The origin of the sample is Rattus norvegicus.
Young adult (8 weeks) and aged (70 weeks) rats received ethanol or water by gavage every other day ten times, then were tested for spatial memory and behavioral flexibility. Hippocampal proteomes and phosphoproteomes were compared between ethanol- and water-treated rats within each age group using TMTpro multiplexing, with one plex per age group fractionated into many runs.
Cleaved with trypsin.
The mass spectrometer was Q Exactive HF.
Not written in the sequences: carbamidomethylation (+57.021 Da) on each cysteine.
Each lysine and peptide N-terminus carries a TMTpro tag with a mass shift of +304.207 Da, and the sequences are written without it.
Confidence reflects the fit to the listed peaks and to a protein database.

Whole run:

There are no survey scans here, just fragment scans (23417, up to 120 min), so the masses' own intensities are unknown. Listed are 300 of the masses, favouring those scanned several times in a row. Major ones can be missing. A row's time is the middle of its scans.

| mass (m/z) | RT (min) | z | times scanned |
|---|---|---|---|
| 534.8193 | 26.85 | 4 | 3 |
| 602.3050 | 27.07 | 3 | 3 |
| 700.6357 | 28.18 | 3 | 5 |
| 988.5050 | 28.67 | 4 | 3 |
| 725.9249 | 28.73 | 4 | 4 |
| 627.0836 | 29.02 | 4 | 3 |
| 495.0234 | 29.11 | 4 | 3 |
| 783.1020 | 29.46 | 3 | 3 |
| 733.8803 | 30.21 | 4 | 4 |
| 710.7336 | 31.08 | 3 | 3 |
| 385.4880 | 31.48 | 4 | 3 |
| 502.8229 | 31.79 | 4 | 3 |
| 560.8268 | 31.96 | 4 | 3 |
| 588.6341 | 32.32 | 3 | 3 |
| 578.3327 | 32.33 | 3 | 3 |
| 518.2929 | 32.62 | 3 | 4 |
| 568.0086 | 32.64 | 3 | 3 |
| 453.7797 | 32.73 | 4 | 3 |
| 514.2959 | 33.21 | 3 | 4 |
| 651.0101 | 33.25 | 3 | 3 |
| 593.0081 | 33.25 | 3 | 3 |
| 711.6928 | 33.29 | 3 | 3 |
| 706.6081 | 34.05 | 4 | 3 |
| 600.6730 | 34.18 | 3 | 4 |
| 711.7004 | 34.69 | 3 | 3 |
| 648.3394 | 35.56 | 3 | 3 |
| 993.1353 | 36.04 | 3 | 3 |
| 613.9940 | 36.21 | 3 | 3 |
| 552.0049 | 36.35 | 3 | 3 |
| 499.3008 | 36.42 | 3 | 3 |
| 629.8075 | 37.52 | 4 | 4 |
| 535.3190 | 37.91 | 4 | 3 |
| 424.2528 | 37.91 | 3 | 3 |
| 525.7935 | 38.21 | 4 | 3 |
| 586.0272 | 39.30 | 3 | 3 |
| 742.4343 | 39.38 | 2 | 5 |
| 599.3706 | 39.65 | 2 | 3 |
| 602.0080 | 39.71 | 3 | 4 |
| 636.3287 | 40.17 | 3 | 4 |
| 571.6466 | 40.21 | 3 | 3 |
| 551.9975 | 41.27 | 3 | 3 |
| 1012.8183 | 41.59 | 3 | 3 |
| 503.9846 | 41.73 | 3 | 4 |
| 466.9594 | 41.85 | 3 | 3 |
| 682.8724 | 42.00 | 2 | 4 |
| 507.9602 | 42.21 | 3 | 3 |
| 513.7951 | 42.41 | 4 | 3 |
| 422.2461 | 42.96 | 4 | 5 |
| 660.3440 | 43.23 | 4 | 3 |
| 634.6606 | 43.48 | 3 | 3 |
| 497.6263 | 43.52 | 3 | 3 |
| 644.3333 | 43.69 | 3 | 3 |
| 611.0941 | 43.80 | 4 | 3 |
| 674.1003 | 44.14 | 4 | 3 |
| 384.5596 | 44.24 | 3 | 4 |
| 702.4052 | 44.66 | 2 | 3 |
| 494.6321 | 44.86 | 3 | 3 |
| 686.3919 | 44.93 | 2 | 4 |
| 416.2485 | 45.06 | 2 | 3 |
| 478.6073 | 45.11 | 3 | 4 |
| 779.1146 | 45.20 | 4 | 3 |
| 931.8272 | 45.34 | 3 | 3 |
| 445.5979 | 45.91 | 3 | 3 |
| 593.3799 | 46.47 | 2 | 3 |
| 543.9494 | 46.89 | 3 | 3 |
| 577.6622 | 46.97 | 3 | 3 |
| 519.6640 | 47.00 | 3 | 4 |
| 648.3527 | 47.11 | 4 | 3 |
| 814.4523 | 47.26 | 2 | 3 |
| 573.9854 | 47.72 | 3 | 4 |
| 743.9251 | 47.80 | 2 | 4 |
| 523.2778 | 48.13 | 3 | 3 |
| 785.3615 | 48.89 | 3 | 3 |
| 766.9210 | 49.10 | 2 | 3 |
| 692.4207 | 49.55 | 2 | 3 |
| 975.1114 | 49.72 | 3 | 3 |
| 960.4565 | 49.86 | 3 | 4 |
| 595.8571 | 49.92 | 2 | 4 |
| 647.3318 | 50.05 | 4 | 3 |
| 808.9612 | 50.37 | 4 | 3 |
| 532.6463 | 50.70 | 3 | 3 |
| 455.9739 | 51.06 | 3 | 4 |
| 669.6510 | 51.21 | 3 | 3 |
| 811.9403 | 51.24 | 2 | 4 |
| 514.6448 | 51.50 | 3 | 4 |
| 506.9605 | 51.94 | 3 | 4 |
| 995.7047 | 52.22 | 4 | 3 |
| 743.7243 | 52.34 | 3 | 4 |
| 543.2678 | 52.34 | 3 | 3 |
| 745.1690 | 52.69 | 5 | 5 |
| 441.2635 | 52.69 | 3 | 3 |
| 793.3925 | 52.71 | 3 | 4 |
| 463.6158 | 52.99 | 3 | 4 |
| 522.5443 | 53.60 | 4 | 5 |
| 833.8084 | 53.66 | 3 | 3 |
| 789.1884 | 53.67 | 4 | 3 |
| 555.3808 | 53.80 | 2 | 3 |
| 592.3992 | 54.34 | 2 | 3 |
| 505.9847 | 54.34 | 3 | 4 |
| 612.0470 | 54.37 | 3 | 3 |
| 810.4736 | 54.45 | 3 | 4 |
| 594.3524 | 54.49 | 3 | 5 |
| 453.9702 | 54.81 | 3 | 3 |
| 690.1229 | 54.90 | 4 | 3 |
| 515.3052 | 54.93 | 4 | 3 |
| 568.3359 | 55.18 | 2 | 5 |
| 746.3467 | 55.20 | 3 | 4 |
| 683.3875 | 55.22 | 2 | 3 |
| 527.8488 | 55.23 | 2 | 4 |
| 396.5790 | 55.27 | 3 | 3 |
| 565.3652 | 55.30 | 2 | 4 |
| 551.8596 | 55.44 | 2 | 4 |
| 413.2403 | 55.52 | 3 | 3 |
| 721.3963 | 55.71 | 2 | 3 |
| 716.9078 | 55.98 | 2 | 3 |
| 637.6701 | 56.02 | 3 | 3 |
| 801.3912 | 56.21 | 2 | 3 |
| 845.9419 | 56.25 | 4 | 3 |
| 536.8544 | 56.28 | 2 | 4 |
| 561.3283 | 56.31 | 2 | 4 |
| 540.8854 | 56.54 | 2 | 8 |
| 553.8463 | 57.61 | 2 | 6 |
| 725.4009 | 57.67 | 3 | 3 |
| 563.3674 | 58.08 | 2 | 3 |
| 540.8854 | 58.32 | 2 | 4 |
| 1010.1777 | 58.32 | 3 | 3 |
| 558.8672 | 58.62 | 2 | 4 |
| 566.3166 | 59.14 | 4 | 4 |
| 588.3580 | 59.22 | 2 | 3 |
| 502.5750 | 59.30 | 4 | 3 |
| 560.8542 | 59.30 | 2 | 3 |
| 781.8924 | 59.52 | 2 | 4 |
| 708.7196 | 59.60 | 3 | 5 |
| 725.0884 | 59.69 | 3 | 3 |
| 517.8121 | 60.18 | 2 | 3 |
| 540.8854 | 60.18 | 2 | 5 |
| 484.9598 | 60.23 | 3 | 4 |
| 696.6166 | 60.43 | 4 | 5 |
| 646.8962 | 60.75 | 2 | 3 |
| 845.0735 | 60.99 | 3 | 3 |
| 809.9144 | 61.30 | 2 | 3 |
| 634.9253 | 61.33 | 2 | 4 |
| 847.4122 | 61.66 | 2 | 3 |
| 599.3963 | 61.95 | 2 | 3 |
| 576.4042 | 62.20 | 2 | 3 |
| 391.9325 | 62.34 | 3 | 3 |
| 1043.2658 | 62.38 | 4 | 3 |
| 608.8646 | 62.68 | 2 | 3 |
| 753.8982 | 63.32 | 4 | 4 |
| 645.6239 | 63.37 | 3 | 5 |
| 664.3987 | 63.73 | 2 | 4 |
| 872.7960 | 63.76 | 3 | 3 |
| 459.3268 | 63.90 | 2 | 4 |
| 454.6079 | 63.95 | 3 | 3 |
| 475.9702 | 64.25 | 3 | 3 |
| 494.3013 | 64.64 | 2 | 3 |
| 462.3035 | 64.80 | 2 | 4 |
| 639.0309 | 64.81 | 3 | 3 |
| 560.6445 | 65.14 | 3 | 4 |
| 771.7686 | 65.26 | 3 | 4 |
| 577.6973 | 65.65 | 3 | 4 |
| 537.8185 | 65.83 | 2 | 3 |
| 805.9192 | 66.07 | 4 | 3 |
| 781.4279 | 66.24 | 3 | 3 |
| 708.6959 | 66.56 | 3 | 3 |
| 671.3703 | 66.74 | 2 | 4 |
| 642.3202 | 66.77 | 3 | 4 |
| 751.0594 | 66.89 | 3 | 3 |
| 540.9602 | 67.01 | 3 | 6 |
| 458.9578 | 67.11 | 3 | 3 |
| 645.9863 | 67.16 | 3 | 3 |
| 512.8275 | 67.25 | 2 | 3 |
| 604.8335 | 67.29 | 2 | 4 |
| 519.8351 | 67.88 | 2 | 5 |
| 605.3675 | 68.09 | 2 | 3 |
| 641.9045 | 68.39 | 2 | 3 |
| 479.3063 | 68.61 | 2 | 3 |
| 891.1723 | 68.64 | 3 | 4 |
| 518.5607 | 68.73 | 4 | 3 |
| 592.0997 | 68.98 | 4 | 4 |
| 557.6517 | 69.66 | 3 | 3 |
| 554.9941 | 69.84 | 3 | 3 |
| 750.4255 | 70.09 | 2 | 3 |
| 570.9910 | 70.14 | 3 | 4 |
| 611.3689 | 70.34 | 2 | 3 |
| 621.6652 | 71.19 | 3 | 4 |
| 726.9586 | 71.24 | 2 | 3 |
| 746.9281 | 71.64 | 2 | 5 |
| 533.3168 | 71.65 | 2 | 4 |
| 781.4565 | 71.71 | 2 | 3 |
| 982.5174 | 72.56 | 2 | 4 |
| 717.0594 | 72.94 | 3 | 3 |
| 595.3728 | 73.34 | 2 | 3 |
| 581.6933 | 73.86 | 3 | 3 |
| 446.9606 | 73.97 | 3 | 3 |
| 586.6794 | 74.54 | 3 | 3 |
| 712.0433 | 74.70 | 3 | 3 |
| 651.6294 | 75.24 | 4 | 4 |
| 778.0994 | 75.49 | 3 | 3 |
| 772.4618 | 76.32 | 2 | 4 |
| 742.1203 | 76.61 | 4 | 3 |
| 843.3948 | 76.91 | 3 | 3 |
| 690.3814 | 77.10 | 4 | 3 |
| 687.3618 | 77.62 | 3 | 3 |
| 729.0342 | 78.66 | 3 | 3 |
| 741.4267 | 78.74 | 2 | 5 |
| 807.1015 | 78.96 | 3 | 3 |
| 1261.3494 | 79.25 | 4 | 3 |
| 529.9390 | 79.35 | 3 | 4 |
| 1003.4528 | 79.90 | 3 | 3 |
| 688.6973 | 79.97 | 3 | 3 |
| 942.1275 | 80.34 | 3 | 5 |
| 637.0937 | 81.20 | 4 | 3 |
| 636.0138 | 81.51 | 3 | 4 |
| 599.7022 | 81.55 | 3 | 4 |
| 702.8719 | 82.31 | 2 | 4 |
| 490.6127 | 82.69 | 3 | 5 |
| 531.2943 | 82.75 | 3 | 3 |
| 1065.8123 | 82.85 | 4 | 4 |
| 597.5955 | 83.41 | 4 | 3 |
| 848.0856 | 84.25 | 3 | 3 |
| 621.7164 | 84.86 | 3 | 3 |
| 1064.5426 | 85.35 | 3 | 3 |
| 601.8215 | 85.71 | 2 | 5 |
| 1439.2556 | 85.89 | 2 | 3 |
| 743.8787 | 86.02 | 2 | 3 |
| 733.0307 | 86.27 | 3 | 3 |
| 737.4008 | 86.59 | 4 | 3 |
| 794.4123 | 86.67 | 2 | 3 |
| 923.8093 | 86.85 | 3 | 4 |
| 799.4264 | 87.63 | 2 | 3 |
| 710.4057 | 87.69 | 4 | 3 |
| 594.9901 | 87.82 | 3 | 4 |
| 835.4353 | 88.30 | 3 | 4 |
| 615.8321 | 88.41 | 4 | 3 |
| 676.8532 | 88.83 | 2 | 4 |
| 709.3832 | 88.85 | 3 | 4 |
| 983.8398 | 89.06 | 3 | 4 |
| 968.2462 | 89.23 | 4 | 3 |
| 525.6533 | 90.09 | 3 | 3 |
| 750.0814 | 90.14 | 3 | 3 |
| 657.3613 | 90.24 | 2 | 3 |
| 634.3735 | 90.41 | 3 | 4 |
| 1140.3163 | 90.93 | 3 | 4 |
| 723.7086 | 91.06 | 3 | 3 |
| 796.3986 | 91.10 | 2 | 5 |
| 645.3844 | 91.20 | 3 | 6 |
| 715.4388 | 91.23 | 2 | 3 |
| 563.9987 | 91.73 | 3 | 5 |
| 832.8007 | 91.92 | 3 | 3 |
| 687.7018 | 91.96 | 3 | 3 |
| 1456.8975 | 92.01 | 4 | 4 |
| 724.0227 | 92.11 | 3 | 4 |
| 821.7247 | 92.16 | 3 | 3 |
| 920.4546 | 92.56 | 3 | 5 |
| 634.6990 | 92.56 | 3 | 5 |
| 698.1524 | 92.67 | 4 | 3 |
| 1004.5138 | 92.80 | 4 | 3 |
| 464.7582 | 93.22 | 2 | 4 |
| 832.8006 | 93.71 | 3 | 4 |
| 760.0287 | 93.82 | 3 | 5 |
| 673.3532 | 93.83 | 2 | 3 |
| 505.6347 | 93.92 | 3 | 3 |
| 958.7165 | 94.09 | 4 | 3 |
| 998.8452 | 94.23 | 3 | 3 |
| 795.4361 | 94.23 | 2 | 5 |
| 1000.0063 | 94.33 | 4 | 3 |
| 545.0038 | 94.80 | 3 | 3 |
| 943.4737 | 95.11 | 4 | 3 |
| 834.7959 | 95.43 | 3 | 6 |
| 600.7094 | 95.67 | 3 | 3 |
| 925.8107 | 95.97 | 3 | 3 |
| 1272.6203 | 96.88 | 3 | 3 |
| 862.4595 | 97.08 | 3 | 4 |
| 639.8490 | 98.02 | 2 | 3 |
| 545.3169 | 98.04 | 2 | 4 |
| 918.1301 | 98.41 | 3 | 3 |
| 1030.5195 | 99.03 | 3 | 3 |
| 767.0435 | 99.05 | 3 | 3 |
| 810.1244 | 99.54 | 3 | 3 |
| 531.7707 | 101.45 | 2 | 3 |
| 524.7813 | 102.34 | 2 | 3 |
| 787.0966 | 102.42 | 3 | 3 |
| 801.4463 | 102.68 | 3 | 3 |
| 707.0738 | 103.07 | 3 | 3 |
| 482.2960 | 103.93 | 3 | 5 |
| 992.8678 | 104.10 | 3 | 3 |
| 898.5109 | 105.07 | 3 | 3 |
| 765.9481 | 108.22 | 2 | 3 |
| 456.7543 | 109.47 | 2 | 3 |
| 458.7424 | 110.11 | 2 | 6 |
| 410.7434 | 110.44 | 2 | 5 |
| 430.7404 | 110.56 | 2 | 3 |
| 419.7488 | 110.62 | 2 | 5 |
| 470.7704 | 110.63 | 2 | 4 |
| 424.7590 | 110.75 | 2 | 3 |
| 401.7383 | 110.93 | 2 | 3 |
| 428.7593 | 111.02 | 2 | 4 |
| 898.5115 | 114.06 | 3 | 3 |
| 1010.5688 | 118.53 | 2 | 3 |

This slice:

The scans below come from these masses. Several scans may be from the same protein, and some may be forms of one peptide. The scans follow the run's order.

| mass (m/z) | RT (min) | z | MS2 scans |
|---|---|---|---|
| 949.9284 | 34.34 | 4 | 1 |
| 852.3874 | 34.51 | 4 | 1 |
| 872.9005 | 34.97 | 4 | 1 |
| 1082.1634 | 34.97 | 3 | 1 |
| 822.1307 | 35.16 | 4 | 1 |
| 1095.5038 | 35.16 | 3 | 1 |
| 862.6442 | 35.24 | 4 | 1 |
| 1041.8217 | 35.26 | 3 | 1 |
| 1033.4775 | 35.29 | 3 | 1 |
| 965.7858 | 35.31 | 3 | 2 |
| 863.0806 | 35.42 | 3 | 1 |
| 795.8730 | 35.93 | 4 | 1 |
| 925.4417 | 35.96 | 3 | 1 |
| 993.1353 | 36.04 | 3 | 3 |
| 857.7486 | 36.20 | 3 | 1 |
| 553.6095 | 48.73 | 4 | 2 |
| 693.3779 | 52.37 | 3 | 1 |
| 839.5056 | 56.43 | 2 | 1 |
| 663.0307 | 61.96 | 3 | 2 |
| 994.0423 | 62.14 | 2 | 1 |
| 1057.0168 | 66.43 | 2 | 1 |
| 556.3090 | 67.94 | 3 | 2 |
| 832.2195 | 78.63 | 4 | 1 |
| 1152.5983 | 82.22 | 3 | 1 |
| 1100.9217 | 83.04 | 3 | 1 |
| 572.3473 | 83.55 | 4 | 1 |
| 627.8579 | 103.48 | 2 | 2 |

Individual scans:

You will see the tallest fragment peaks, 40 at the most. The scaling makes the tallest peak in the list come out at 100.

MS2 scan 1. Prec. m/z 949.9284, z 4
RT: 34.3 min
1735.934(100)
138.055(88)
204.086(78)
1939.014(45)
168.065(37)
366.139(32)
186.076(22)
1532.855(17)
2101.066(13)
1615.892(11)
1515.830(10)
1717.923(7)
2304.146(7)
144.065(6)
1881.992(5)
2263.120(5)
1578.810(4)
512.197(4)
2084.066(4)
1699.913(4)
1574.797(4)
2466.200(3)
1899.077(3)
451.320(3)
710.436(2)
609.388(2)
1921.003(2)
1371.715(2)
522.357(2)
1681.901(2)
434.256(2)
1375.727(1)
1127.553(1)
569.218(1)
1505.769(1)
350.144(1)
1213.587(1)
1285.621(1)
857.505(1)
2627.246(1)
Marked peaks:
451.32,y1
522.36,y2
609.39,y3
710.44,y4
857.51,y5
434.26,b1
138.06,ox HexNAc fragment
144.07,ox HexNAc fragment
168.07,ox HexNAc-2H2O
186.08,ox HexNAc-H2O
204.09,ox HexNAc
366.14,ox HexHexNAc
512.20,ox HexHexNAcFuc
1532.86,Y0
1735.93,Y1
1881.99,Y1+Fuc
1939.01,Y2
2101.07,Y3
2263.12,Y4
Rank 1: EQNFTSAK, glycosylated (about 2264 Da of glycan, composition uncertain)
Chance of being right: 0.90
Protein: Isoform 2 of Leukocyte surface antigen CD47 (Cd47, P97829-2) (or a close relative)

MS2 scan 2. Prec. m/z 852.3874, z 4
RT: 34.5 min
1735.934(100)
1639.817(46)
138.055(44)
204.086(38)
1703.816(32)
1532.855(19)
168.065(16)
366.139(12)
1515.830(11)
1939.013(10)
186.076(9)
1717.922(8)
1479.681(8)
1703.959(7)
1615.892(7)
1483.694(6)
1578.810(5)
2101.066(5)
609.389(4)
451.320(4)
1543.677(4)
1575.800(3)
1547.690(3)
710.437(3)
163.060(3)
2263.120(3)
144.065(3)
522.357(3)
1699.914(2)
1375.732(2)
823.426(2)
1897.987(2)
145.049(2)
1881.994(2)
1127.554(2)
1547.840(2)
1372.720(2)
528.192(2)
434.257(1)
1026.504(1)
Marked peaks:
451.32,y1
522.36,y2
609.39,y3
710.44,y4
434.26,b1
823.43,b4
138.06,ox HexNAc fragment
144.07,ox HexNAc fragment
168.07,ox HexNAc-2H2O
186.08,ox HexNAc-H2O
204.09,ox HexNAc
366.14,ox HexHexNAc
528.19,ox Hex2HexNAc
1532.86,Y0
1735.93,Y1
1881.99,Y1+Fuc
1939.01,Y2
2101.07,Y3
2263.12,Y4
Rank 1: EQNFTSAK, glycosylated (about 1874 Da of glycan, composition uncertain)
Chance of being right: 0.90
Protein: Isoform 2 of Leukocyte surface antigen CD47 (Cd47, P97829-2) (or a close relative)

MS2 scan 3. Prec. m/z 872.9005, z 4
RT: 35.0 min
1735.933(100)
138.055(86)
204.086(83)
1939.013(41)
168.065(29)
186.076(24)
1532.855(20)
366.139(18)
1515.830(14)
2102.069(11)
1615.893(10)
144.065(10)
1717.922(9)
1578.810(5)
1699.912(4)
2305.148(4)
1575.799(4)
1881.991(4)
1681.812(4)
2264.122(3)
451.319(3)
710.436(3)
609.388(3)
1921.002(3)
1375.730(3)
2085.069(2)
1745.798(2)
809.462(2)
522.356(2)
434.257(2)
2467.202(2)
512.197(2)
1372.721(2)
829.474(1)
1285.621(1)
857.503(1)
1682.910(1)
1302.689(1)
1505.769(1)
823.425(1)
Marked peaks:
451.32,y1
522.36,y2
609.39,y3
710.44,y4
857.50,y5
434.26,b1
823.43,b4
138.06,ox HexNAc fragment
144.07,ox HexNAc fragment
168.07,ox HexNAc-2H2O
186.08,ox HexNAc-H2O
204.09,ox HexNAc
366.14,ox HexHexNAc
512.20,ox HexHexNAcFuc
1532.86,Y0
1735.93,Y1
1881.99,Y1+Fuc
1939.01,Y2
2085.07,Y2+Fuc
Rank 1: EQNFTSAK plus an N-glycan near 1956 Da; its composition is open
Chance of being right: 0.90
Protein: Isoform 2 of Leukocyte surface antigen CD47 (Cd47, P97829-2) (or a close relative)

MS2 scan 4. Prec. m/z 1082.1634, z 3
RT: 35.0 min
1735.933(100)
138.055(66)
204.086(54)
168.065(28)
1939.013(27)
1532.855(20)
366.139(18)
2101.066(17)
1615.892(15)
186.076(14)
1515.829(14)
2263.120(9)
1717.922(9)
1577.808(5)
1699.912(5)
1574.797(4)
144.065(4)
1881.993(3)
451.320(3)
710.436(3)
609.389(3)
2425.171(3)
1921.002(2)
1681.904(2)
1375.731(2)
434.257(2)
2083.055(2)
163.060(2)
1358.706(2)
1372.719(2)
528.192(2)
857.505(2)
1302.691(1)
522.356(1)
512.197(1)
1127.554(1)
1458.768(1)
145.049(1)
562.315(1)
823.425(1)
Marked peaks:
451.32,y1
522.36,y2
609.39,y3
710.44,y4
857.51,y5
434.26,b1
562.32,b2
823.43,b4
138.06,ox HexNAc fragment
144.07,ox HexNAc fragment
168.07,ox HexNAc-2H2O
186.08,ox HexNAc-H2O
204.09,ox HexNAc
366.14,ox HexHexNAc
512.20,ox HexHexNAcFuc
528.19,ox Hex2HexNAc
1532.86,Y0
1735.93,Y1
1881.99,Y1+Fuc
1939.01,Y2
2101.07,Y3
2263.12,Y4
2425.17,Y5
Rank 1: EQNFTSAK plus an N-glycan near 1712 Da; its composition is open
Chance of being right: 0.90
Protein: Isoform 2 of Leukocyte surface antigen CD47 (Cd47, P97829-2) (or a close relative)

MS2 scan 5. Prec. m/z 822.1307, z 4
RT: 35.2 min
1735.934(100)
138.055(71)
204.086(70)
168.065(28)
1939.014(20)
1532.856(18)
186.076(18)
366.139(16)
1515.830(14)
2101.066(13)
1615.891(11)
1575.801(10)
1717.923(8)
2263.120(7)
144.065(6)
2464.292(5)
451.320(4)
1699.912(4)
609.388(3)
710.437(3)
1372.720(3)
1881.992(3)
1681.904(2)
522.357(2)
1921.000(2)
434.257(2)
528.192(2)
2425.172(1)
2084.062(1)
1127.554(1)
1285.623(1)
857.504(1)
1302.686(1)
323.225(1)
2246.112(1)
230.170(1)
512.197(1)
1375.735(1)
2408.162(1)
Marked peaks:
451.32,y1
522.36,y2
609.39,y3
710.44,y4
857.50,y5
434.26,b1
138.06,ox HexNAc fragment
144.07,ox HexNAc fragment
168.07,ox HexNAc-2H2O
186.08,ox HexNAc-H2O
204.09,ox HexNAc
366.14,ox HexHexNAc
512.20,ox HexHexNAcFuc
528.19,ox Hex2HexNAc
1532.86,Y0
1735.93,Y1
1881.99,Y1+Fuc
1939.01,Y2
2101.07,Y3
2263.12,Y4
2425.17,Y5
Rank 1: EQNFTSAK carrying about 1753 Da of N-glycan of unsettled composition
Chance of being right: 0.90
Protein: Isoform 2 of Leukocyte surface antigen CD47 (Cd47, P97829-2) (or a close relative)

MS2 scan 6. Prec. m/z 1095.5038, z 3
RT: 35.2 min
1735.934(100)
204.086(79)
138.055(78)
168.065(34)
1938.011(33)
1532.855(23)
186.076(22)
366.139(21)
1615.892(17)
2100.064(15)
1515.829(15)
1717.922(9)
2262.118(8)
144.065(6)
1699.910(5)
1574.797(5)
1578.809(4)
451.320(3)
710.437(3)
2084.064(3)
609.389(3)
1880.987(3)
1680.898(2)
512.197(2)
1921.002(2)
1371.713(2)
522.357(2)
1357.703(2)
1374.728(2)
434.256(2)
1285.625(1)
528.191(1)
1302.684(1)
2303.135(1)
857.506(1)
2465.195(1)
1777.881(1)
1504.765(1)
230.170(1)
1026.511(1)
Marked peaks:
451.32,y1
522.36,y2
609.39,y3
710.44,y4
857.51,y5
434.26,b1
138.06,ox HexNAc fragment
144.07,ox HexNAc fragment
168.07,ox HexNAc-2H2O
186.08,ox HexNAc-H2O
204.09,ox HexNAc
366.14,ox HexHexNAc
528.19,ox Hex2HexNAc
1532.86,Y0
1735.93,Y1
Rank 1: EQNFTSAK carrying about 1752 Da of N-glycan of unsettled composition
Chance of being right: 0.90
Protein: Isoform 2 of Leukocyte surface antigen CD47 (Cd47, P97829-2) (or a close relative)

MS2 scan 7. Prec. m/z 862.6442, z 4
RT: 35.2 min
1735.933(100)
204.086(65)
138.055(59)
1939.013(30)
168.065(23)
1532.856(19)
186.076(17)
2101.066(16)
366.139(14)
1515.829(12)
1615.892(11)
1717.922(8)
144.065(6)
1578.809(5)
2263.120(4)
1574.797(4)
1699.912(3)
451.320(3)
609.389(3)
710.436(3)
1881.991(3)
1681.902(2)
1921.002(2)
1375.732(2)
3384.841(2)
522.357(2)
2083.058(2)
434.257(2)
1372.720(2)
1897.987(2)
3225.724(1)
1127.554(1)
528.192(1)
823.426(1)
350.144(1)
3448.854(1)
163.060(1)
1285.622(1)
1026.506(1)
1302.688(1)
Marked peaks:
451.32,y1
522.36,y2
609.39,y3
710.44,y4
434.26,b1
823.43,b4
138.06,ox HexNAc fragment
144.07,ox HexNAc fragment
168.07,ox HexNAc-2H2O
186.08,ox HexNAc-H2O
204.09,ox HexNAc
366.14,ox HexHexNAc
528.19,ox Hex2HexNAc
1532.86,Y0
1735.93,Y1
1881.99,Y1+Fuc
1939.01,Y2
2101.07,Y3
2263.12,Y4
Rank 1: EQNFTSAK plus an N-glycan near 1915 Da; its composition is open
Chance of being right: 0.90
Protein: Isoform 2 of Leukocyte surface antigen CD47 (Cd47, P97829-2) (or a close relative)

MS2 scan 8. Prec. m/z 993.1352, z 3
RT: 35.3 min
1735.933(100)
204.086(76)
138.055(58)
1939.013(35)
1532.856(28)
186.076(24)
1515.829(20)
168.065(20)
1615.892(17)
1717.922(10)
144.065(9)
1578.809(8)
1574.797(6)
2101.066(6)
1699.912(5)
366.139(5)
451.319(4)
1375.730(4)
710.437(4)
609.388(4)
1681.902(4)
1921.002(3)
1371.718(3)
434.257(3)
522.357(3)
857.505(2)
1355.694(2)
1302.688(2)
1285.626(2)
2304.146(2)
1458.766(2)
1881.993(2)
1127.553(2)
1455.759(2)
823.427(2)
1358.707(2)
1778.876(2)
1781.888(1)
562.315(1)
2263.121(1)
Marked peaks:
451.32,y1
522.36,y2
609.39,y3
710.44,y4
857.51,y5
434.26,b1
562.32,b2
823.43,b4
138.06,ox HexNAc fragment
144.07,ox HexNAc fragment
168.07,ox HexNAc-2H2O
186.08,ox HexNAc-H2O
204.09,ox HexNAc
366.14,ox HexHexNAc
1532.86,Y0
1735.93,Y1
1881.99,Y1+Fuc
1939.01,Y2
2101.07,Y3
2263.12,Y4
Rank 1: EQN(+1444.53)FTSAK
Chance of being right: 0.90
Protein: Isoform 2 of Leukocyte surface antigen CD47 (Cd47, P97829-2) (or a close relative)

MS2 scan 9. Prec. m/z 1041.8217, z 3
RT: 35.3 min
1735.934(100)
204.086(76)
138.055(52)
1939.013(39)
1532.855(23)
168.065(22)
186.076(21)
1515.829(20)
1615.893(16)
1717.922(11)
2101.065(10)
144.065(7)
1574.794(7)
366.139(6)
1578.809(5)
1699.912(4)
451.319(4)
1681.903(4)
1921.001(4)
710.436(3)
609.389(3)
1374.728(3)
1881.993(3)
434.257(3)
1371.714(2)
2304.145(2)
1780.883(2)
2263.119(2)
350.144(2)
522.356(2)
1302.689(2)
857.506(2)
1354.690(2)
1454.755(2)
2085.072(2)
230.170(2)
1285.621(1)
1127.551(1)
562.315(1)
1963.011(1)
Marked peaks:
451.32,y1
522.36,y2
609.39,y3
710.44,y4
857.51,y5
434.26,b1
562.32,b2
138.06,ox HexNAc fragment
144.07,ox HexNAc fragment
168.07,ox HexNAc-2H2O
186.08,ox HexNAc-H2O
204.09,ox HexNAc
366.14,ox HexHexNAc
1532.86,Y0
1735.93,Y1
1881.99,Y1+Fuc
1939.01,Y2
2085.07,Y2+Fuc
2101.07,Y3
2263.12,Y4
Rank 1: EQNFTSAK with an N-glycan of about 1591 Da, composition not settled
Chance of being right: 0.90
Protein: Isoform 2 of Leukocyte surface antigen CD47 (Cd47, P97829-2) (or a close relative)

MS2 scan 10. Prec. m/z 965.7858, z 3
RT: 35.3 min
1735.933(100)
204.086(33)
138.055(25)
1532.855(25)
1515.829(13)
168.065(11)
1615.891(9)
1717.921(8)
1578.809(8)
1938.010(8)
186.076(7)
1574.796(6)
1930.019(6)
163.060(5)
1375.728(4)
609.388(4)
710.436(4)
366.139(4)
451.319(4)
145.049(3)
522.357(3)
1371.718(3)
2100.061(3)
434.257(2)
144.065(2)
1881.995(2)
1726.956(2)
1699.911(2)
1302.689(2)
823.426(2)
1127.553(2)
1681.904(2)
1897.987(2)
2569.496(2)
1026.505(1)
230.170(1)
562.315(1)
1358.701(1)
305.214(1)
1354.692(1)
Marked peaks:
451.32,y1
522.36,y2
609.39,y3
710.44,y4
434.26,b1
562.32,b2
823.43,b4
138.06,ox HexNAc fragment
144.07,ox HexNAc fragment
168.07,ox HexNAc-2H2O
186.08,ox HexNAc-H2O
204.09,ox HexNAc
366.14,ox HexHexNAc
1532.86,Y0
1735.93,Y1
1882.00,Y1+Fuc
305.21,intact tag
Rank 1: EQN(+1362.48)FTSAK
Chance of being right: 0.90
Protein: Isoform 2 of Leukocyte surface antigen CD47 (Cd47, P97829-2) (or a close relative)

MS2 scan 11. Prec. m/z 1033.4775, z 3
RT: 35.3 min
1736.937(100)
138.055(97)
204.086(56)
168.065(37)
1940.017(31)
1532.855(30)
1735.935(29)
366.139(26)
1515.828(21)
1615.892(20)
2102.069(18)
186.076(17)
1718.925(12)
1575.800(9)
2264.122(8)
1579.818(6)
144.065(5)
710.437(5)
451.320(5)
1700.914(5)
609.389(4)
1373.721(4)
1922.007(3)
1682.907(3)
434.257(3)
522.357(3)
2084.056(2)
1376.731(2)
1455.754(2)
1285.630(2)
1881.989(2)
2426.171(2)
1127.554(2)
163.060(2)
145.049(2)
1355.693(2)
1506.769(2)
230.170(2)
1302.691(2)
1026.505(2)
Marked peaks:
451.32,y1
522.36,y2
609.39,y3
710.44,y4
434.26,b1
138.06,ox HexNAc fragment
144.07,ox HexNAc fragment
168.07,ox HexNAc-2H2O
186.08,ox HexNAc-H2O
204.09,ox HexNAc
366.14,ox HexHexNAc
1532.86,Y0
1735.94,Y1
1881.99,Y1+Fuc
Rank 1: EQN(+1565.56)FTSAK
Chance of being right: 0.90
Protein: Isoform 2 of Leukocyte surface antigen CD47 (Cd47, P97829-2) (or a close relative)

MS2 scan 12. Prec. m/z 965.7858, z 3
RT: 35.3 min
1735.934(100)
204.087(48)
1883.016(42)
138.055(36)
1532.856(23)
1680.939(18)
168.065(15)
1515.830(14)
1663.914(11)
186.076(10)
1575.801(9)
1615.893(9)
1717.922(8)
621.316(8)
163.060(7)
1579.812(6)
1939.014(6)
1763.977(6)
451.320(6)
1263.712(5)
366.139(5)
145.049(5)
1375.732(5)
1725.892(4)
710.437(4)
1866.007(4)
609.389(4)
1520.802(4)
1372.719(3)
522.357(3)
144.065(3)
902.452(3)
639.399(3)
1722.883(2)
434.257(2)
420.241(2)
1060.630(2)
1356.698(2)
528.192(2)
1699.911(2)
Marked peaks:
451.32,y1
522.36,y2
609.39,y3
710.44,y4
434.26,b1
138.06,ox HexNAc fragment
144.07,ox HexNAc fragment
168.07,ox HexNAc-2H2O
186.08,ox HexNAc-H2O
204.09,ox HexNAc
366.14,ox HexHexNAc
528.19,ox Hex2HexNAc
1532.86,Y0
1735.93,Y1
1939.01,Y2
Rank 1: EQNFTSAK plus an N-glycan near 1362 Da; its composition is open
Chance of being right: 0.90
Protein: Isoform 2 of Leukocyte surface antigen CD47 (Cd47, P97829-2) (or a close relative)

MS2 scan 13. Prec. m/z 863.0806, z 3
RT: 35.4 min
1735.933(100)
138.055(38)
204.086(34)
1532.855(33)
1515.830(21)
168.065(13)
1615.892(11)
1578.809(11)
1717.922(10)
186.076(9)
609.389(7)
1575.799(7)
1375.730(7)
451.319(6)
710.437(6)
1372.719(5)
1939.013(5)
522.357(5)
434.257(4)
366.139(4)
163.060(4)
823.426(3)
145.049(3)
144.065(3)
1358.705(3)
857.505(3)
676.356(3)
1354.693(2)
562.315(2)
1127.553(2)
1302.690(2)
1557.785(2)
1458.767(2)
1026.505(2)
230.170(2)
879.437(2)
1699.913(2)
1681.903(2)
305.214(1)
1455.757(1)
Marked peaks:
451.32,y1
522.36,y2
609.39,y3
710.44,y4
857.51,y5
434.26,b1
562.32,b2
676.36,b3
823.43,b4
138.06,ox HexNAc fragment
144.07,ox HexNAc fragment
168.07,ox HexNAc-2H2O
186.08,ox HexNAc-H2O
204.09,ox HexNAc
366.14,ox HexHexNAc
1532.86,Y0
1735.93,Y1
1939.01,Y2
305.21,intact tag
Rank 1: EQN(+1054.37)FTSAK
Chance of being right: 0.90
Protein: Isoform 2 of Leukocyte surface antigen CD47 (Cd47, P97829-2) (or a close relative)

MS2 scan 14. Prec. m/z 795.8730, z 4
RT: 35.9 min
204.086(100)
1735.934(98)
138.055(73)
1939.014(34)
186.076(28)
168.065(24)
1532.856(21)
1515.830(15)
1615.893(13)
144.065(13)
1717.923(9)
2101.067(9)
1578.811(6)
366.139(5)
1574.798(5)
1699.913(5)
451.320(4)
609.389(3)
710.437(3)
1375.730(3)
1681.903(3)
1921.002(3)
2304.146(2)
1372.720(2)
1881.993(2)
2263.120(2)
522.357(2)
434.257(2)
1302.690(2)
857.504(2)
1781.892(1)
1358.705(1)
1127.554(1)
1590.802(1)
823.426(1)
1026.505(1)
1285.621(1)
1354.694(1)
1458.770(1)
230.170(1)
Marked peaks:
451.32,y1
522.36,y2
609.39,y3
710.44,y4
857.50,y5
434.26,b1
823.43,b4
138.06,ox HexNAc fragment
144.07,ox HexNAc fragment
168.07,ox HexNAc-2H2O
186.08,ox HexNAc-H2O
204.09,ox HexNAc
366.14,ox HexHexNAc
1532.86,Y0
1735.93,Y1
1881.99,Y1+Fuc
1939.01,Y2
2101.07,Y3
2263.12,Y4
Rank 1: EQN(+1647.61)FTSAK
Chance of being right: 0.90
Protein: Isoform 2 of Leukocyte surface antigen CD47 (Cd47, P97829-2) (or a close relative)

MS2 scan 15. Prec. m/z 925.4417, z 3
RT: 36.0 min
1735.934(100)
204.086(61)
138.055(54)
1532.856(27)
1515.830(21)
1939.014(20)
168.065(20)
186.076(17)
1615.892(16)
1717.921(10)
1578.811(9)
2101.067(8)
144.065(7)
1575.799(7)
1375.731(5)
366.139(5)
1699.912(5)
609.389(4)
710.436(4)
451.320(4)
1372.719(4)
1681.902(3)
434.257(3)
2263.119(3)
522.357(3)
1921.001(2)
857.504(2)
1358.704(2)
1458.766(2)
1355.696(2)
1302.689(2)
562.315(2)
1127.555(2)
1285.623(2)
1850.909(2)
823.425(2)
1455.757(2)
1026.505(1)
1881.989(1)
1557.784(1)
Marked peaks:
451.32,y1
522.36,y2
609.39,y3
710.44,y4
857.50,y5
434.26,b1
562.32,b2
823.43,b4
138.06,ox HexNAc fragment
144.07,ox HexNAc fragment
168.07,ox HexNAc-2H2O
186.08,ox HexNAc-H2O
204.09,ox HexNAc
366.14,ox HexHexNAc
1532.86,Y0
1735.93,Y1
1881.99,Y1+Fuc
1939.01,Y2
2101.07,Y3
2263.12,Y4
Rank 1: EQN(+1241.45)FTSAK
Chance of being right: 0.90
Protein: Isoform 2 of Leukocyte surface antigen CD47 (Cd47, P97829-2) (or a close relative)

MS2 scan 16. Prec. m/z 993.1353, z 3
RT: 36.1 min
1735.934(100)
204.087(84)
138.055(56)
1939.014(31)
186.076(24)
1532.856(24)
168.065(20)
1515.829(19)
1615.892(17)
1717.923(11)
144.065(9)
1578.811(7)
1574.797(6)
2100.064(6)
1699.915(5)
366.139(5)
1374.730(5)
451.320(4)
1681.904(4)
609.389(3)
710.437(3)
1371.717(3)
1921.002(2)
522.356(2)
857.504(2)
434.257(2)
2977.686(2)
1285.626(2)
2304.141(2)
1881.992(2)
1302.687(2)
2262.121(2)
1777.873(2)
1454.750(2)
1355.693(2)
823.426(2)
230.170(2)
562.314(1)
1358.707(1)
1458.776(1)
Marked peaks:
451.32,y1
522.36,y2
609.39,y3
710.44,y4
857.50,y5
434.26,b1
562.31,b2
823.43,b4
138.06,ox HexNAc fragment
144.07,ox HexNAc fragment
168.07,ox HexNAc-2H2O
186.08,ox HexNAc-H2O
204.09,ox HexNAc
366.14,ox HexHexNAc
1532.86,Y0
1735.93,Y1
1881.99,Y1+Fuc
1939.01,Y2
Rank 1: EQN(+1444.53)FTSAK
Chance of being right: 0.90
Protein: Isoform 2 of Leukocyte surface antigen CD47 (Cd47, P97829-2) (or a close relative)

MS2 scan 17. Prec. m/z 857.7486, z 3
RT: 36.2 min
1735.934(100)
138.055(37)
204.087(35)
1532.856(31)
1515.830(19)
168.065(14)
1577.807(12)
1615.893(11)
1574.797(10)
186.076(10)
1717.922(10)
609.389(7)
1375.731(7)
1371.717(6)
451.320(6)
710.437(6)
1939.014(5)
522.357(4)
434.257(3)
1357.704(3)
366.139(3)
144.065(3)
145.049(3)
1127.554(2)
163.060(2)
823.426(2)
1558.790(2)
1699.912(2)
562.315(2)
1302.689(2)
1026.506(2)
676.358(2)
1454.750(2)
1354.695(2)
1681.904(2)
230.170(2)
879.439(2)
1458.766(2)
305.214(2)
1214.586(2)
Marked peaks:
451.32,y1
522.36,y2
609.39,y3
710.44,y4
434.26,b1
562.32,b2
676.36,b3
823.43,b4
138.06,ox HexNAc fragment
144.07,ox HexNAc fragment
168.07,ox HexNAc-2H2O
186.08,ox HexNAc-H2O
204.09,ox HexNAc
366.14,ox HexHexNAc
1532.86,Y0
1735.93,Y1
1939.01,Y2
305.21,intact tag
Rank 1: EQN(+1038.38)FTSAK
Chance of being right: 0.90
Protein: Isoform 2 of Leukocyte surface antigen CD47 (Cd47, P97829-2) (or a close relative)

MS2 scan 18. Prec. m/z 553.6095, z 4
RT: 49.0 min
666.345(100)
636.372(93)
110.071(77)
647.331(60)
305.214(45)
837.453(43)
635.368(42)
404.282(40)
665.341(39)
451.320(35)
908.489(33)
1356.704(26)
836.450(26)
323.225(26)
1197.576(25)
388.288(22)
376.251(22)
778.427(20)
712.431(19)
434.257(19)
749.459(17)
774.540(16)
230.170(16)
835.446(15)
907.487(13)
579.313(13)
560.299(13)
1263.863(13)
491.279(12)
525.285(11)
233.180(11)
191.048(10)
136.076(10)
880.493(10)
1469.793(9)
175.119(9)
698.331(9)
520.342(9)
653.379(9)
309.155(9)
Marked peaks:
451.32,y1
774.54,y4
1263.86,y6
404.28,b1
712.43,b4
110.07,immonium H
305.21,intact tag
Rank 1: VPPNHVGKPLLK
Chance of being right: 0.90
Protein: Protein FAM98A (Fam98a, Q5FWT1)

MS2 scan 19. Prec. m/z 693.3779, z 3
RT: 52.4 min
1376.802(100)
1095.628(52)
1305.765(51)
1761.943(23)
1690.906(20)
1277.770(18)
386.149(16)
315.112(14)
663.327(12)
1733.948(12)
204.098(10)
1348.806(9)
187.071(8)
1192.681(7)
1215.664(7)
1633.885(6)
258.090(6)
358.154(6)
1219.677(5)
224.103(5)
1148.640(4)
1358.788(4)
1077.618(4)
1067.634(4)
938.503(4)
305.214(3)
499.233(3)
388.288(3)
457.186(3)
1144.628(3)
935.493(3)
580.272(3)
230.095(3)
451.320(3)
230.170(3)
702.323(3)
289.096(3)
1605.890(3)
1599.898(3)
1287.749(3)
Marked peaks:
204.10,y2
702.32,y7
663.33,b3
1095.63,b4
1192.68,b5
1305.77,b6
1376.80,b7
1633.89,b9
1690.91,b10
1761.94,b11
187.07,y2-NH3
1077.62,b4-H2O
1287.75,b6-H2O
1358.79,b7-H2O
1067.63,a4
1277.77,a6
1348.81,a7
1605.89,a9
1733.95,a11
230.10,internal PC-CO
258.09,internal PC
289.10,internal CGA
315.11,internal PCG
386.15,internal APCG
499.23,internal PCGAI
305.21,intact tag
Rank 1: NEDKPIAPCGAIAN
Chance of being right: 0.99
Protein: Cell cycle control protein 50A (Tmem30a, Q6AY41)

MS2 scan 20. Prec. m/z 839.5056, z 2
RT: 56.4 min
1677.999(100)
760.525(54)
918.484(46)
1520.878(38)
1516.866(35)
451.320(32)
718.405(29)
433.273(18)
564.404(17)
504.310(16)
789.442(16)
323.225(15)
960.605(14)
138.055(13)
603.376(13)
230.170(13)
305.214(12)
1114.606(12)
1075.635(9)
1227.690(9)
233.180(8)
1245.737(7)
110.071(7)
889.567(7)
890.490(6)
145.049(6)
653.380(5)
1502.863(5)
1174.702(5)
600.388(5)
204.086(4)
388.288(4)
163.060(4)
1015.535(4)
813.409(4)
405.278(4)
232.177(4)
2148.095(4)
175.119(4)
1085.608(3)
Marked peaks:
451.32,y1
564.40,y2
760.53,y4
889.57,y5
960.61,y6
1075.64,y7
1174.70,y8
1245.74,y9
433.27,b1
504.31,b2
603.38,b3
718.41,b4
789.44,b5
918.48,b6
1015.54,b7
1114.61,b8
1227.69,b9
405.28,a1
890.49,a6
1678.00,prec
305.21,intact tag
Rank 1: QAVDAEPVLK
Chance of being right: 0.99
Protein: Suppressor of IKBKE 1 (Sike1, Q5FWT9)

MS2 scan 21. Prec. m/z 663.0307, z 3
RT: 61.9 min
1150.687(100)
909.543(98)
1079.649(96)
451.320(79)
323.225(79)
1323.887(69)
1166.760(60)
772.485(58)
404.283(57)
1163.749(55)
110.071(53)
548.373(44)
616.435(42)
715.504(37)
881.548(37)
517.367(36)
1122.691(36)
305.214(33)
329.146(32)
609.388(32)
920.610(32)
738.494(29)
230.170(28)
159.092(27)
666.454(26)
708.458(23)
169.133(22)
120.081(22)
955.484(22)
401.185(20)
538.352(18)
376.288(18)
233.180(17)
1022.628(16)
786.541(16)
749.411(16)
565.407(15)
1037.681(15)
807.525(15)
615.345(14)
Marked peaks:
615.35,y5
955.48,y8
305.21,intact tag
Rank 1: TLNQLGTPQDTPELR
Chance of being right: 0.60
Lower-ranked matches: something unlisted, probability 0.40
Protein: Syntaxin-7 (Stx7, O70257), if the peptide is right

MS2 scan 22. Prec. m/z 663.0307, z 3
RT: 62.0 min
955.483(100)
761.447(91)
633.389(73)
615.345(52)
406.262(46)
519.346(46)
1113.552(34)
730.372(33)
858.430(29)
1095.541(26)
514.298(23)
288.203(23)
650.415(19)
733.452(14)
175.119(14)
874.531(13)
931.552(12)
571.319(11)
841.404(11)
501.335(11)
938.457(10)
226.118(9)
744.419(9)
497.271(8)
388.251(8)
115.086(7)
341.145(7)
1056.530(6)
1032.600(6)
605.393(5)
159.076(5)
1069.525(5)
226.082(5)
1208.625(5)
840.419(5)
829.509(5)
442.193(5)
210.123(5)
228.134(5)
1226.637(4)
Marked peaks:
175.12,y1
288.20,y2
514.30,y4
615.35,y5
730.37,y6
858.43,y7
955.48,y8
1056.53,y9
1113.55,y10
1226.64,y11
406.26,b1
519.35,b2
633.39,b3
761.45,b4
874.53,b5
931.55,b6
1032.60,b7
497.27,y4-NH3
840.42,y7-H2O
841.40,y7-NH3
938.46,y8-NH3
1095.54,y10-H2O
1208.63,y11-H2O
501.34,b2-H2O
744.42,b4-NH3
605.39,a3
733.45,a4
159.08,internal GT
226.12,internal PQ
228.13,internal LN
341.15,internal PQD
442.19,internal TPQD
Rank 1: TLNQLGTPQDTPELR
Chance of being right: 0.99
Protein: Syntaxin-7 (Stx7, O70257)

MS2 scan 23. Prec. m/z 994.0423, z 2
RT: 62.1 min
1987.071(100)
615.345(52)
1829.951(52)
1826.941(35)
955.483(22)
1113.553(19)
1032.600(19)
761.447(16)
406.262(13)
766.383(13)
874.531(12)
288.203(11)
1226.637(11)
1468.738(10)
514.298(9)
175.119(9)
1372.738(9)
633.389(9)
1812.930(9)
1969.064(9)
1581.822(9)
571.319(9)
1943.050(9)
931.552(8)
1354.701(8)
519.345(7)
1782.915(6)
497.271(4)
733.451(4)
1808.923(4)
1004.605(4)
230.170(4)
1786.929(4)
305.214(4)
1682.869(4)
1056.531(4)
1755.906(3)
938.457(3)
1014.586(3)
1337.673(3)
The same neutral mass as scan 22, in a different charge state and at about the same time. Shared peaks include scan 22's y1, y2, y4, y5, y8, y9, y10 and y11.
Marked peaks:
175.12,y1
288.20,y2
514.30,y4
615.35,y5
955.48,y8
1056.53,y9
1113.55,y10
1226.64,y11
1354.70,y12
1468.74,y13
1581.82,y14
406.26,b1
519.35,b2
633.39,b3
761.45,b4
874.53,b5
931.55,b6
1032.60,b7
1372.74,b10
497.27,y4-NH3
938.46,y8-NH3
1337.67,y12-NH3
1014.59,b7-H2O
733.45,a4
1004.61,a7
1987.07,prec
305.21,intact tag
Rank 1: TLNQLGTPQDTPELR
Chance of being right: 0.99
Protein: Syntaxin-7 (Stx7, O70257)

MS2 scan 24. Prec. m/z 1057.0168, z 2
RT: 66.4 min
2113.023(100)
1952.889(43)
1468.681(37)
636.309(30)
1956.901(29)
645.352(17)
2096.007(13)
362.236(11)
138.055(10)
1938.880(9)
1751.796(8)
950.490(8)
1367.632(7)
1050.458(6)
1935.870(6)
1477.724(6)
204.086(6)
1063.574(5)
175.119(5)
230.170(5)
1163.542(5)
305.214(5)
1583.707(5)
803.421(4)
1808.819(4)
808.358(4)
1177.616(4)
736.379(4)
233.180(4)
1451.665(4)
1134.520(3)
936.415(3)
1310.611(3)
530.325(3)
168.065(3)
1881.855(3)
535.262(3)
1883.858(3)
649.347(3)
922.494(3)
Marked peaks:
175.12,y1
535.26,y4
636.31,y5
808.36,y7
936.42,y8
1050.46,y9
1163.54,y10
1310.61,y11
1367.63,y12
1468.68,y13
1583.71,y14
1751.80,y16
362.24,b1
530.33,b3
645.35,b4
803.42,b6
950.49,b7
1063.57,b8
1177.62,b9
1477.72,b12
1451.67,y13-NH3
922.49,a7
2113.02,prec
305.21,intact tag
Rank 1: GPADTGFLNQGDTWSSR
Chance of being right: 0.99
Protein: RCG57798, isoform CRA_a (rCG_57798, A6JHL9)

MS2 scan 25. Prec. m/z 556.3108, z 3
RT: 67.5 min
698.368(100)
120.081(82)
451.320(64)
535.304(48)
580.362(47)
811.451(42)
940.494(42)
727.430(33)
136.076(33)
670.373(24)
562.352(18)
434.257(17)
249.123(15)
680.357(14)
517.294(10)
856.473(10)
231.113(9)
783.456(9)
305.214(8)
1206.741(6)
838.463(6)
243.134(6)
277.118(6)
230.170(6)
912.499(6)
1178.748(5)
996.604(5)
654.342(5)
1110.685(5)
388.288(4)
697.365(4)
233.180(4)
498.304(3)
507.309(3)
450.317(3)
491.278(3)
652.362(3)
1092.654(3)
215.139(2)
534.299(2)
Marked peaks:
451.32,y1
580.36,y2
727.43,y3
856.47,y4
434.26,b1
535.30,b2
698.37,b3
811.45,b4
940.49,b5
562.35,y2-H2O
838.46,y4-H2O
517.29,b2-H2O
680.36,b3-H2O
507.31,a2
670.37,a3
783.46,a4
912.50,a5
215.14,internal LE-CO
243.13,internal LE
249.12,internal EF-CO
277.12,internal EF
120.08,immonium F
136.08,immonium Y
305.21,intact tag
Rank 1: ETYLEFEK
Chance of being right: 0.99
Protein: RCG57798, isoform CRA_a (rCG_57798, A6JHL9)

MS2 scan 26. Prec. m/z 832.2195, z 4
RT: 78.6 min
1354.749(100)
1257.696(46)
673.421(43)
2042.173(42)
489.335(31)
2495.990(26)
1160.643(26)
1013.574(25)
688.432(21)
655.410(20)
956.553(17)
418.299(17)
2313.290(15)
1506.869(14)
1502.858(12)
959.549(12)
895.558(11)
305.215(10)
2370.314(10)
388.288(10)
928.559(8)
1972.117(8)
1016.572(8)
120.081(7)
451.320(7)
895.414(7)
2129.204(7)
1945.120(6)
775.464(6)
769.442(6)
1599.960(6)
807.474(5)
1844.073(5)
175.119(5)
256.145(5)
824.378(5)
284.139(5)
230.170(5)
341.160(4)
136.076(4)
Marked peaks:
175.12,y1
807.47,y7
1160.64,y11
1257.70,y12
1354.75,y13
1844.07,y15
1945.12,y16
2042.17,y17
2129.20,y18
2313.29,y20
2370.31,y21
418.30,b1
489.34,b2
673.42,b4
956.55,b6
1013.57,b7
1972.12,b14
655.41,b4-H2O
928.56,a6
256.15,internal PW-CO
284.14,internal PW
341.16,internal PWG
688.43,internal PTGK
120.08,immonium F
305.22,intact tag
Rank 1: IAPSPWGPSSPTGKPPPGAQSSVVIFR
Chance of being right: 0.99
Protein: RCG57798, isoform CRA_a (rCG_57798, A6JHL9)

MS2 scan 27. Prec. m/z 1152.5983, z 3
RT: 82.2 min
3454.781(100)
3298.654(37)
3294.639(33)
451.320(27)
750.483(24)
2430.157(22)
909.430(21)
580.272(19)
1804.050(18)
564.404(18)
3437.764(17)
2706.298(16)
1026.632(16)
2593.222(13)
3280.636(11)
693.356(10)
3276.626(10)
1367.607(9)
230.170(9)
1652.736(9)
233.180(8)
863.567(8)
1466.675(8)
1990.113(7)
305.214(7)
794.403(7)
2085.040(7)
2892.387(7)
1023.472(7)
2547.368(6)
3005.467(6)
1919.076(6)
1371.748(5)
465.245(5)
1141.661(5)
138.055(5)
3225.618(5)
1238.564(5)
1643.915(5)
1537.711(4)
Marked peaks:
451.32,y1
564.40,y2
750.48,y3
863.57,y4
1026.63,y5
1141.66,y6
1371.75,y8
1804.05,y9
1919.08,y10
1990.11,y11
2547.37,y16
465.25,b1
580.27,b2
693.36,b3
794.40,b4
909.43,b5
1023.47,b6
1238.56,b8
1367.61,b9
1466.68,b10
1537.71,b11
1652.74,b12
2085.04,b13
2430.16,b16
2593.22,b17
2706.30,b18
2892.39,b19
3005.47,b20
305.21,intact tag
Rank 1: CDITDNQSEVADKTEDYLWLK
Chance of being right: 0.99
Protein: Nuclear pore complex protein Nup93 (Nup93, Q66HC5)

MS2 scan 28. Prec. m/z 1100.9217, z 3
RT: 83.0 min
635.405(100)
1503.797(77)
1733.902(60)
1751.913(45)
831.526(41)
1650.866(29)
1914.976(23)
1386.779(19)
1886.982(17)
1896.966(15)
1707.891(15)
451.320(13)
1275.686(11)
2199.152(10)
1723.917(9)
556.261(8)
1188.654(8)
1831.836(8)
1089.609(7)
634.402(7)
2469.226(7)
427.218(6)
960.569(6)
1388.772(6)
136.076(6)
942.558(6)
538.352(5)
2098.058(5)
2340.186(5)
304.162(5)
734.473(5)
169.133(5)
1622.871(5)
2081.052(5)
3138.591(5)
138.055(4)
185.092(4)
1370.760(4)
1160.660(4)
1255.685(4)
Marked peaks:
451.32,y1
538.35,y2
635.41,y3
734.47,y4
831.53,y5
960.57,y6
1089.61,y7
1386.78,y10
1188.65,b8
1275.69,b9
1388.77,b10
1503.80,b11
1650.87,b12
1751.91,b13
1914.98,b14
942.56,y6-H2O
1370.76,b10-H2O
1733.90,b13-H2O
1896.97,b14-H2O
2081.05,b16-H2O
1160.66,a8
1622.87,a12
1723.92,a13
1886.98,a14
185.09,internal PS
427.22,internal PSLE
556.26,internal PSLEE
136.08,immonium Y
Rank 1: SRPEEVSVSLDFTYPSLEEPVPSK
Chance of being right: 0.99
Protein: Ubiquitin carboxyl-terminal hydrolase 8 (Usp8, D3ZN39)

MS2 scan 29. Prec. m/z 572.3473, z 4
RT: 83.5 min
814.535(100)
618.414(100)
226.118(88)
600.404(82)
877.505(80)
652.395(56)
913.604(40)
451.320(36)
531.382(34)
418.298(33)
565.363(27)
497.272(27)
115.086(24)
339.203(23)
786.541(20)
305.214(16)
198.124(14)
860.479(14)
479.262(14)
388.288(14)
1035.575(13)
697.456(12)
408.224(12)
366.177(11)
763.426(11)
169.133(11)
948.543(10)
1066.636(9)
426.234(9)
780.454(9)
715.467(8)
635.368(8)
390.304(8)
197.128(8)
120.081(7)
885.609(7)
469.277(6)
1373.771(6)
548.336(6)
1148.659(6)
Marked peaks:
451.32,y1
565.36,y2
652.40,y3
780.45,y4
877.51,y5
948.54,y6
1035.58,y7
1148.66,y8
1373.77,y10
418.30,b1
531.38,b2
618.41,b3
715.47,b4
814.54,b5
913.60,b6
548.34,y2-NH3
635.37,y3-NH3
763.43,y4-NH3
860.48,y5-NH3
600.40,b3-H2O
697.46,b4-H2O
390.30,a1
786.54,a5
885.61,a6
169.13,internal PV-CO
197.13,internal PV
198.12,internal PQ-CO
226.12,internal PQ
339.20,internal PQI
426.23,internal PQIS
497.27,internal PQISA
305.21,intact tag
Rank 1: LLSPVVPQISAPQSNK
Chance of being right: 0.99
Protein: Nuclear pore complex protein Nup93 (Nup93, Q66HC5)

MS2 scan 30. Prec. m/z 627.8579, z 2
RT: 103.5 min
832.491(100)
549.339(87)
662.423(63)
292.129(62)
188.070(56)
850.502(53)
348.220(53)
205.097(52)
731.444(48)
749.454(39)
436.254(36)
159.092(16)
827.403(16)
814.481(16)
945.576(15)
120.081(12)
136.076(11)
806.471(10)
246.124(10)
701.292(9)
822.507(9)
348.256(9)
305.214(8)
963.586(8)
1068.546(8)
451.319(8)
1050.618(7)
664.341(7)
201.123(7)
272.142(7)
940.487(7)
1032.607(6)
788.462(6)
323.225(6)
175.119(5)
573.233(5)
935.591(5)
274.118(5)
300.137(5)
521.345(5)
Marked peaks:
205.10,y1
292.13,y2
436.25,b1
549.34,b2
662.42,b3
749.45,b4
850.50,b5
963.59,b6
1050.62,b7
274.12,y2-H2O
731.44,b4-H2O
832.49,b5-H2O
945.58,b6-H2O
1032.61,b7-H2O
521.35,a2
822.51,a5
935.59,a6
201.12,internal LS
159.09,immonium W
305.21,intact tag
Rank 1: MILSTISW
Chance of being right: 0.99
Protein: Cell cycle control protein 50A (Tmem30a, Q6AY41)

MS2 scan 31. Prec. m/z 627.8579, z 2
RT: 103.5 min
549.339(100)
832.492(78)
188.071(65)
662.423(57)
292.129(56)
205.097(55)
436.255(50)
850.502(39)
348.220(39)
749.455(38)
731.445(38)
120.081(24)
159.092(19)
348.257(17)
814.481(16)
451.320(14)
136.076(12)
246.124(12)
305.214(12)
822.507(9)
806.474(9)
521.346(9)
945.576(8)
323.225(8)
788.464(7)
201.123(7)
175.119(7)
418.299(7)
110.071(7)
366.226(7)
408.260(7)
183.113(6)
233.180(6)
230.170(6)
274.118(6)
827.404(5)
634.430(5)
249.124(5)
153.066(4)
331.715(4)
Same precursor as scan 30 and at about the same time. Shared peaks include that scan's b1, b2, b3, b4, b5, y1 and y2.
Marked peaks:
205.10,y1
292.13,y2
436.26,b1
549.34,b2
662.42,b3
749.46,b4
850.50,b5
274.12,y2-H2O
731.45,b4-H2O
832.49,b5-H2O
945.58,b6-H2O
408.26,a1
521.35,a2
634.43,a3
822.51,a5
183.11,internal LS-H2O
201.12,internal LS
159.09,immonium W
305.21,intact tag
Rank 1: MILSTISW
Chance of being right: 0.99
Protein: Cell cycle control protein 50A (Tmem30a, Q6AY41)

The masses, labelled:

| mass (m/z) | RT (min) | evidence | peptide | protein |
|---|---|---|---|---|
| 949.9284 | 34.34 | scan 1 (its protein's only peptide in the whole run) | EQNFTSAK, glycosylated (about 2264 Da of glycan, composition uncertain) | Cd47 (or a close relative) (rests on one peptide) |
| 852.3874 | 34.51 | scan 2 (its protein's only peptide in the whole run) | EQNFTSAK plus an N-glycan near 1874 Da; its composition is open | Cd47 (or a close relative) (rests on one peptide) |
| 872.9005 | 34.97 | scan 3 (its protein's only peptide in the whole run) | EQNFTSAK, glycosylated (about 1956 Da of glycan, composition uncertain) | Cd47 (or a close relative) (rests on one peptide) |
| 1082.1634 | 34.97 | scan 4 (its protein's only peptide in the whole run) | EQNFTSAK plus an N-glycan near 1712 Da; its composition is open | Cd47 (or a close relative) (rests on one peptide) |
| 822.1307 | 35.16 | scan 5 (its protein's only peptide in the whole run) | EQNFTSAK with an N-glycan of about 1753 Da, composition not settled | Cd47 (or a close relative) (rests on one peptide) |
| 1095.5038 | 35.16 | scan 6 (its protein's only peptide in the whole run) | EQNFTSAK, glycosylated (about 1752 Da of glycan, composition uncertain) | Cd47 (or a close relative) (rests on one peptide) |
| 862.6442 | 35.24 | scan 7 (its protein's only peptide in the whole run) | EQNFTSAK carrying about 1915 Da of N-glycan of unsettled composition | Cd47 (or a close relative) (rests on one peptide) |
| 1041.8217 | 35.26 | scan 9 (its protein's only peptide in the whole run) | EQNFTSAK plus an N-glycan near 1591 Da; its composition is open | Cd47 (or a close relative) (rests on one peptide) |
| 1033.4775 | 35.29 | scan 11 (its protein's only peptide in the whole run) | EQN(+1565.56)FTSAK | Cd47 (or a close relative) (rests on one peptide) |
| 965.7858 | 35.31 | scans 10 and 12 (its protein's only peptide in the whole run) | EQN(+1362.48)FTSAK | Cd47 (or a close relative) (rests on one peptide) |
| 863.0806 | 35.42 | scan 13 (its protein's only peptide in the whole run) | EQN(+1054.37)FTSAK | Cd47 (or a close relative) (rests on one peptide) |
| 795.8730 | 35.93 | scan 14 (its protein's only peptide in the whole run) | EQN(+1647.61)FTSAK | Cd47 (or a close relative) (rests on one peptide) |
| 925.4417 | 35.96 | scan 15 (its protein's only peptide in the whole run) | EQN(+1241.45)FTSAK | Cd47 (or a close relative) (rests on one peptide) |
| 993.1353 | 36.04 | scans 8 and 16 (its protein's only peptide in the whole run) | EQN(+1444.53)FTSAK | Cd47 (or a close relative) (rests on one peptide) |
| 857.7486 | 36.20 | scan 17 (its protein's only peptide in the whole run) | EQN(+1038.38)FTSAK | Cd47 (or a close relative) (rests on one peptide) |
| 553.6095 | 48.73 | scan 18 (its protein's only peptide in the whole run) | VPPNHVGKPLLK | Fam98a (rests on one peptide) |
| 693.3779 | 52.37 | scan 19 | NEDKPIAPCGAIAN | Tmem30a |
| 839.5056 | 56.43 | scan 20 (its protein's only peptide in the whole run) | QAVDAEPVLK | Sike1 (rests on one peptide) |
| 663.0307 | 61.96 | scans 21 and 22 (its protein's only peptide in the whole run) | TLNQLGTPQDTPELR | Stx7 (rests on one peptide) |
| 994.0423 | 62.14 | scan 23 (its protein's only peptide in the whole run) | TLNQLGTPQDTPELR | Stx7 (rests on one peptide) |
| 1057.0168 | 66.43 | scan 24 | GPADTGFLNQGDTWSSR | RCG57798, isoform CRA_a (A6JHL9) |
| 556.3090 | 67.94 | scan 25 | ETYLEFEK | RCG57798, isoform CRA_a (A6JHL9) |
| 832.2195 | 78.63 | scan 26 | IAPSPWGPSSPTGKPPPGAQSSVVIFR | RCG57798, isoform CRA_a (A6JHL9) |
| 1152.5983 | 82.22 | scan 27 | CDITDNQSEVADKTEDYLWLK | Nup93 |
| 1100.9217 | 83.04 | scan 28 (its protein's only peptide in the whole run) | SRPEEVSVSLDFTYPSLEEPVPSK | Usp8 (rests on one peptide) |
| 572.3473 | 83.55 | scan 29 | LLSPVVPQISAPQSNK | Nup93 |
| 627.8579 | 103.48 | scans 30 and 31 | MILSTISW | Tmem30a |

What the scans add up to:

- Scans 19, 30 and 31: 2 peptides of Cell cycle control protein 50A (Tmem30a, Q6AY41). These scans cover residues 127-140 and 277-284 of its 328 residues.
- Scans 24, 25 and 26: 3 peptides of RCG57798, isoform CRA_a (rCG_57798, A6JHL9). These scans cover residues 78-104, 209-225 and 841-848 of its 923 residues.
- Scans 27 and 29: 2 peptides of Nuclear pore complex protein Nup93 (Nup93, Q66HC5). These scans cover residues 397-417 and 645-660 of its 819 residues.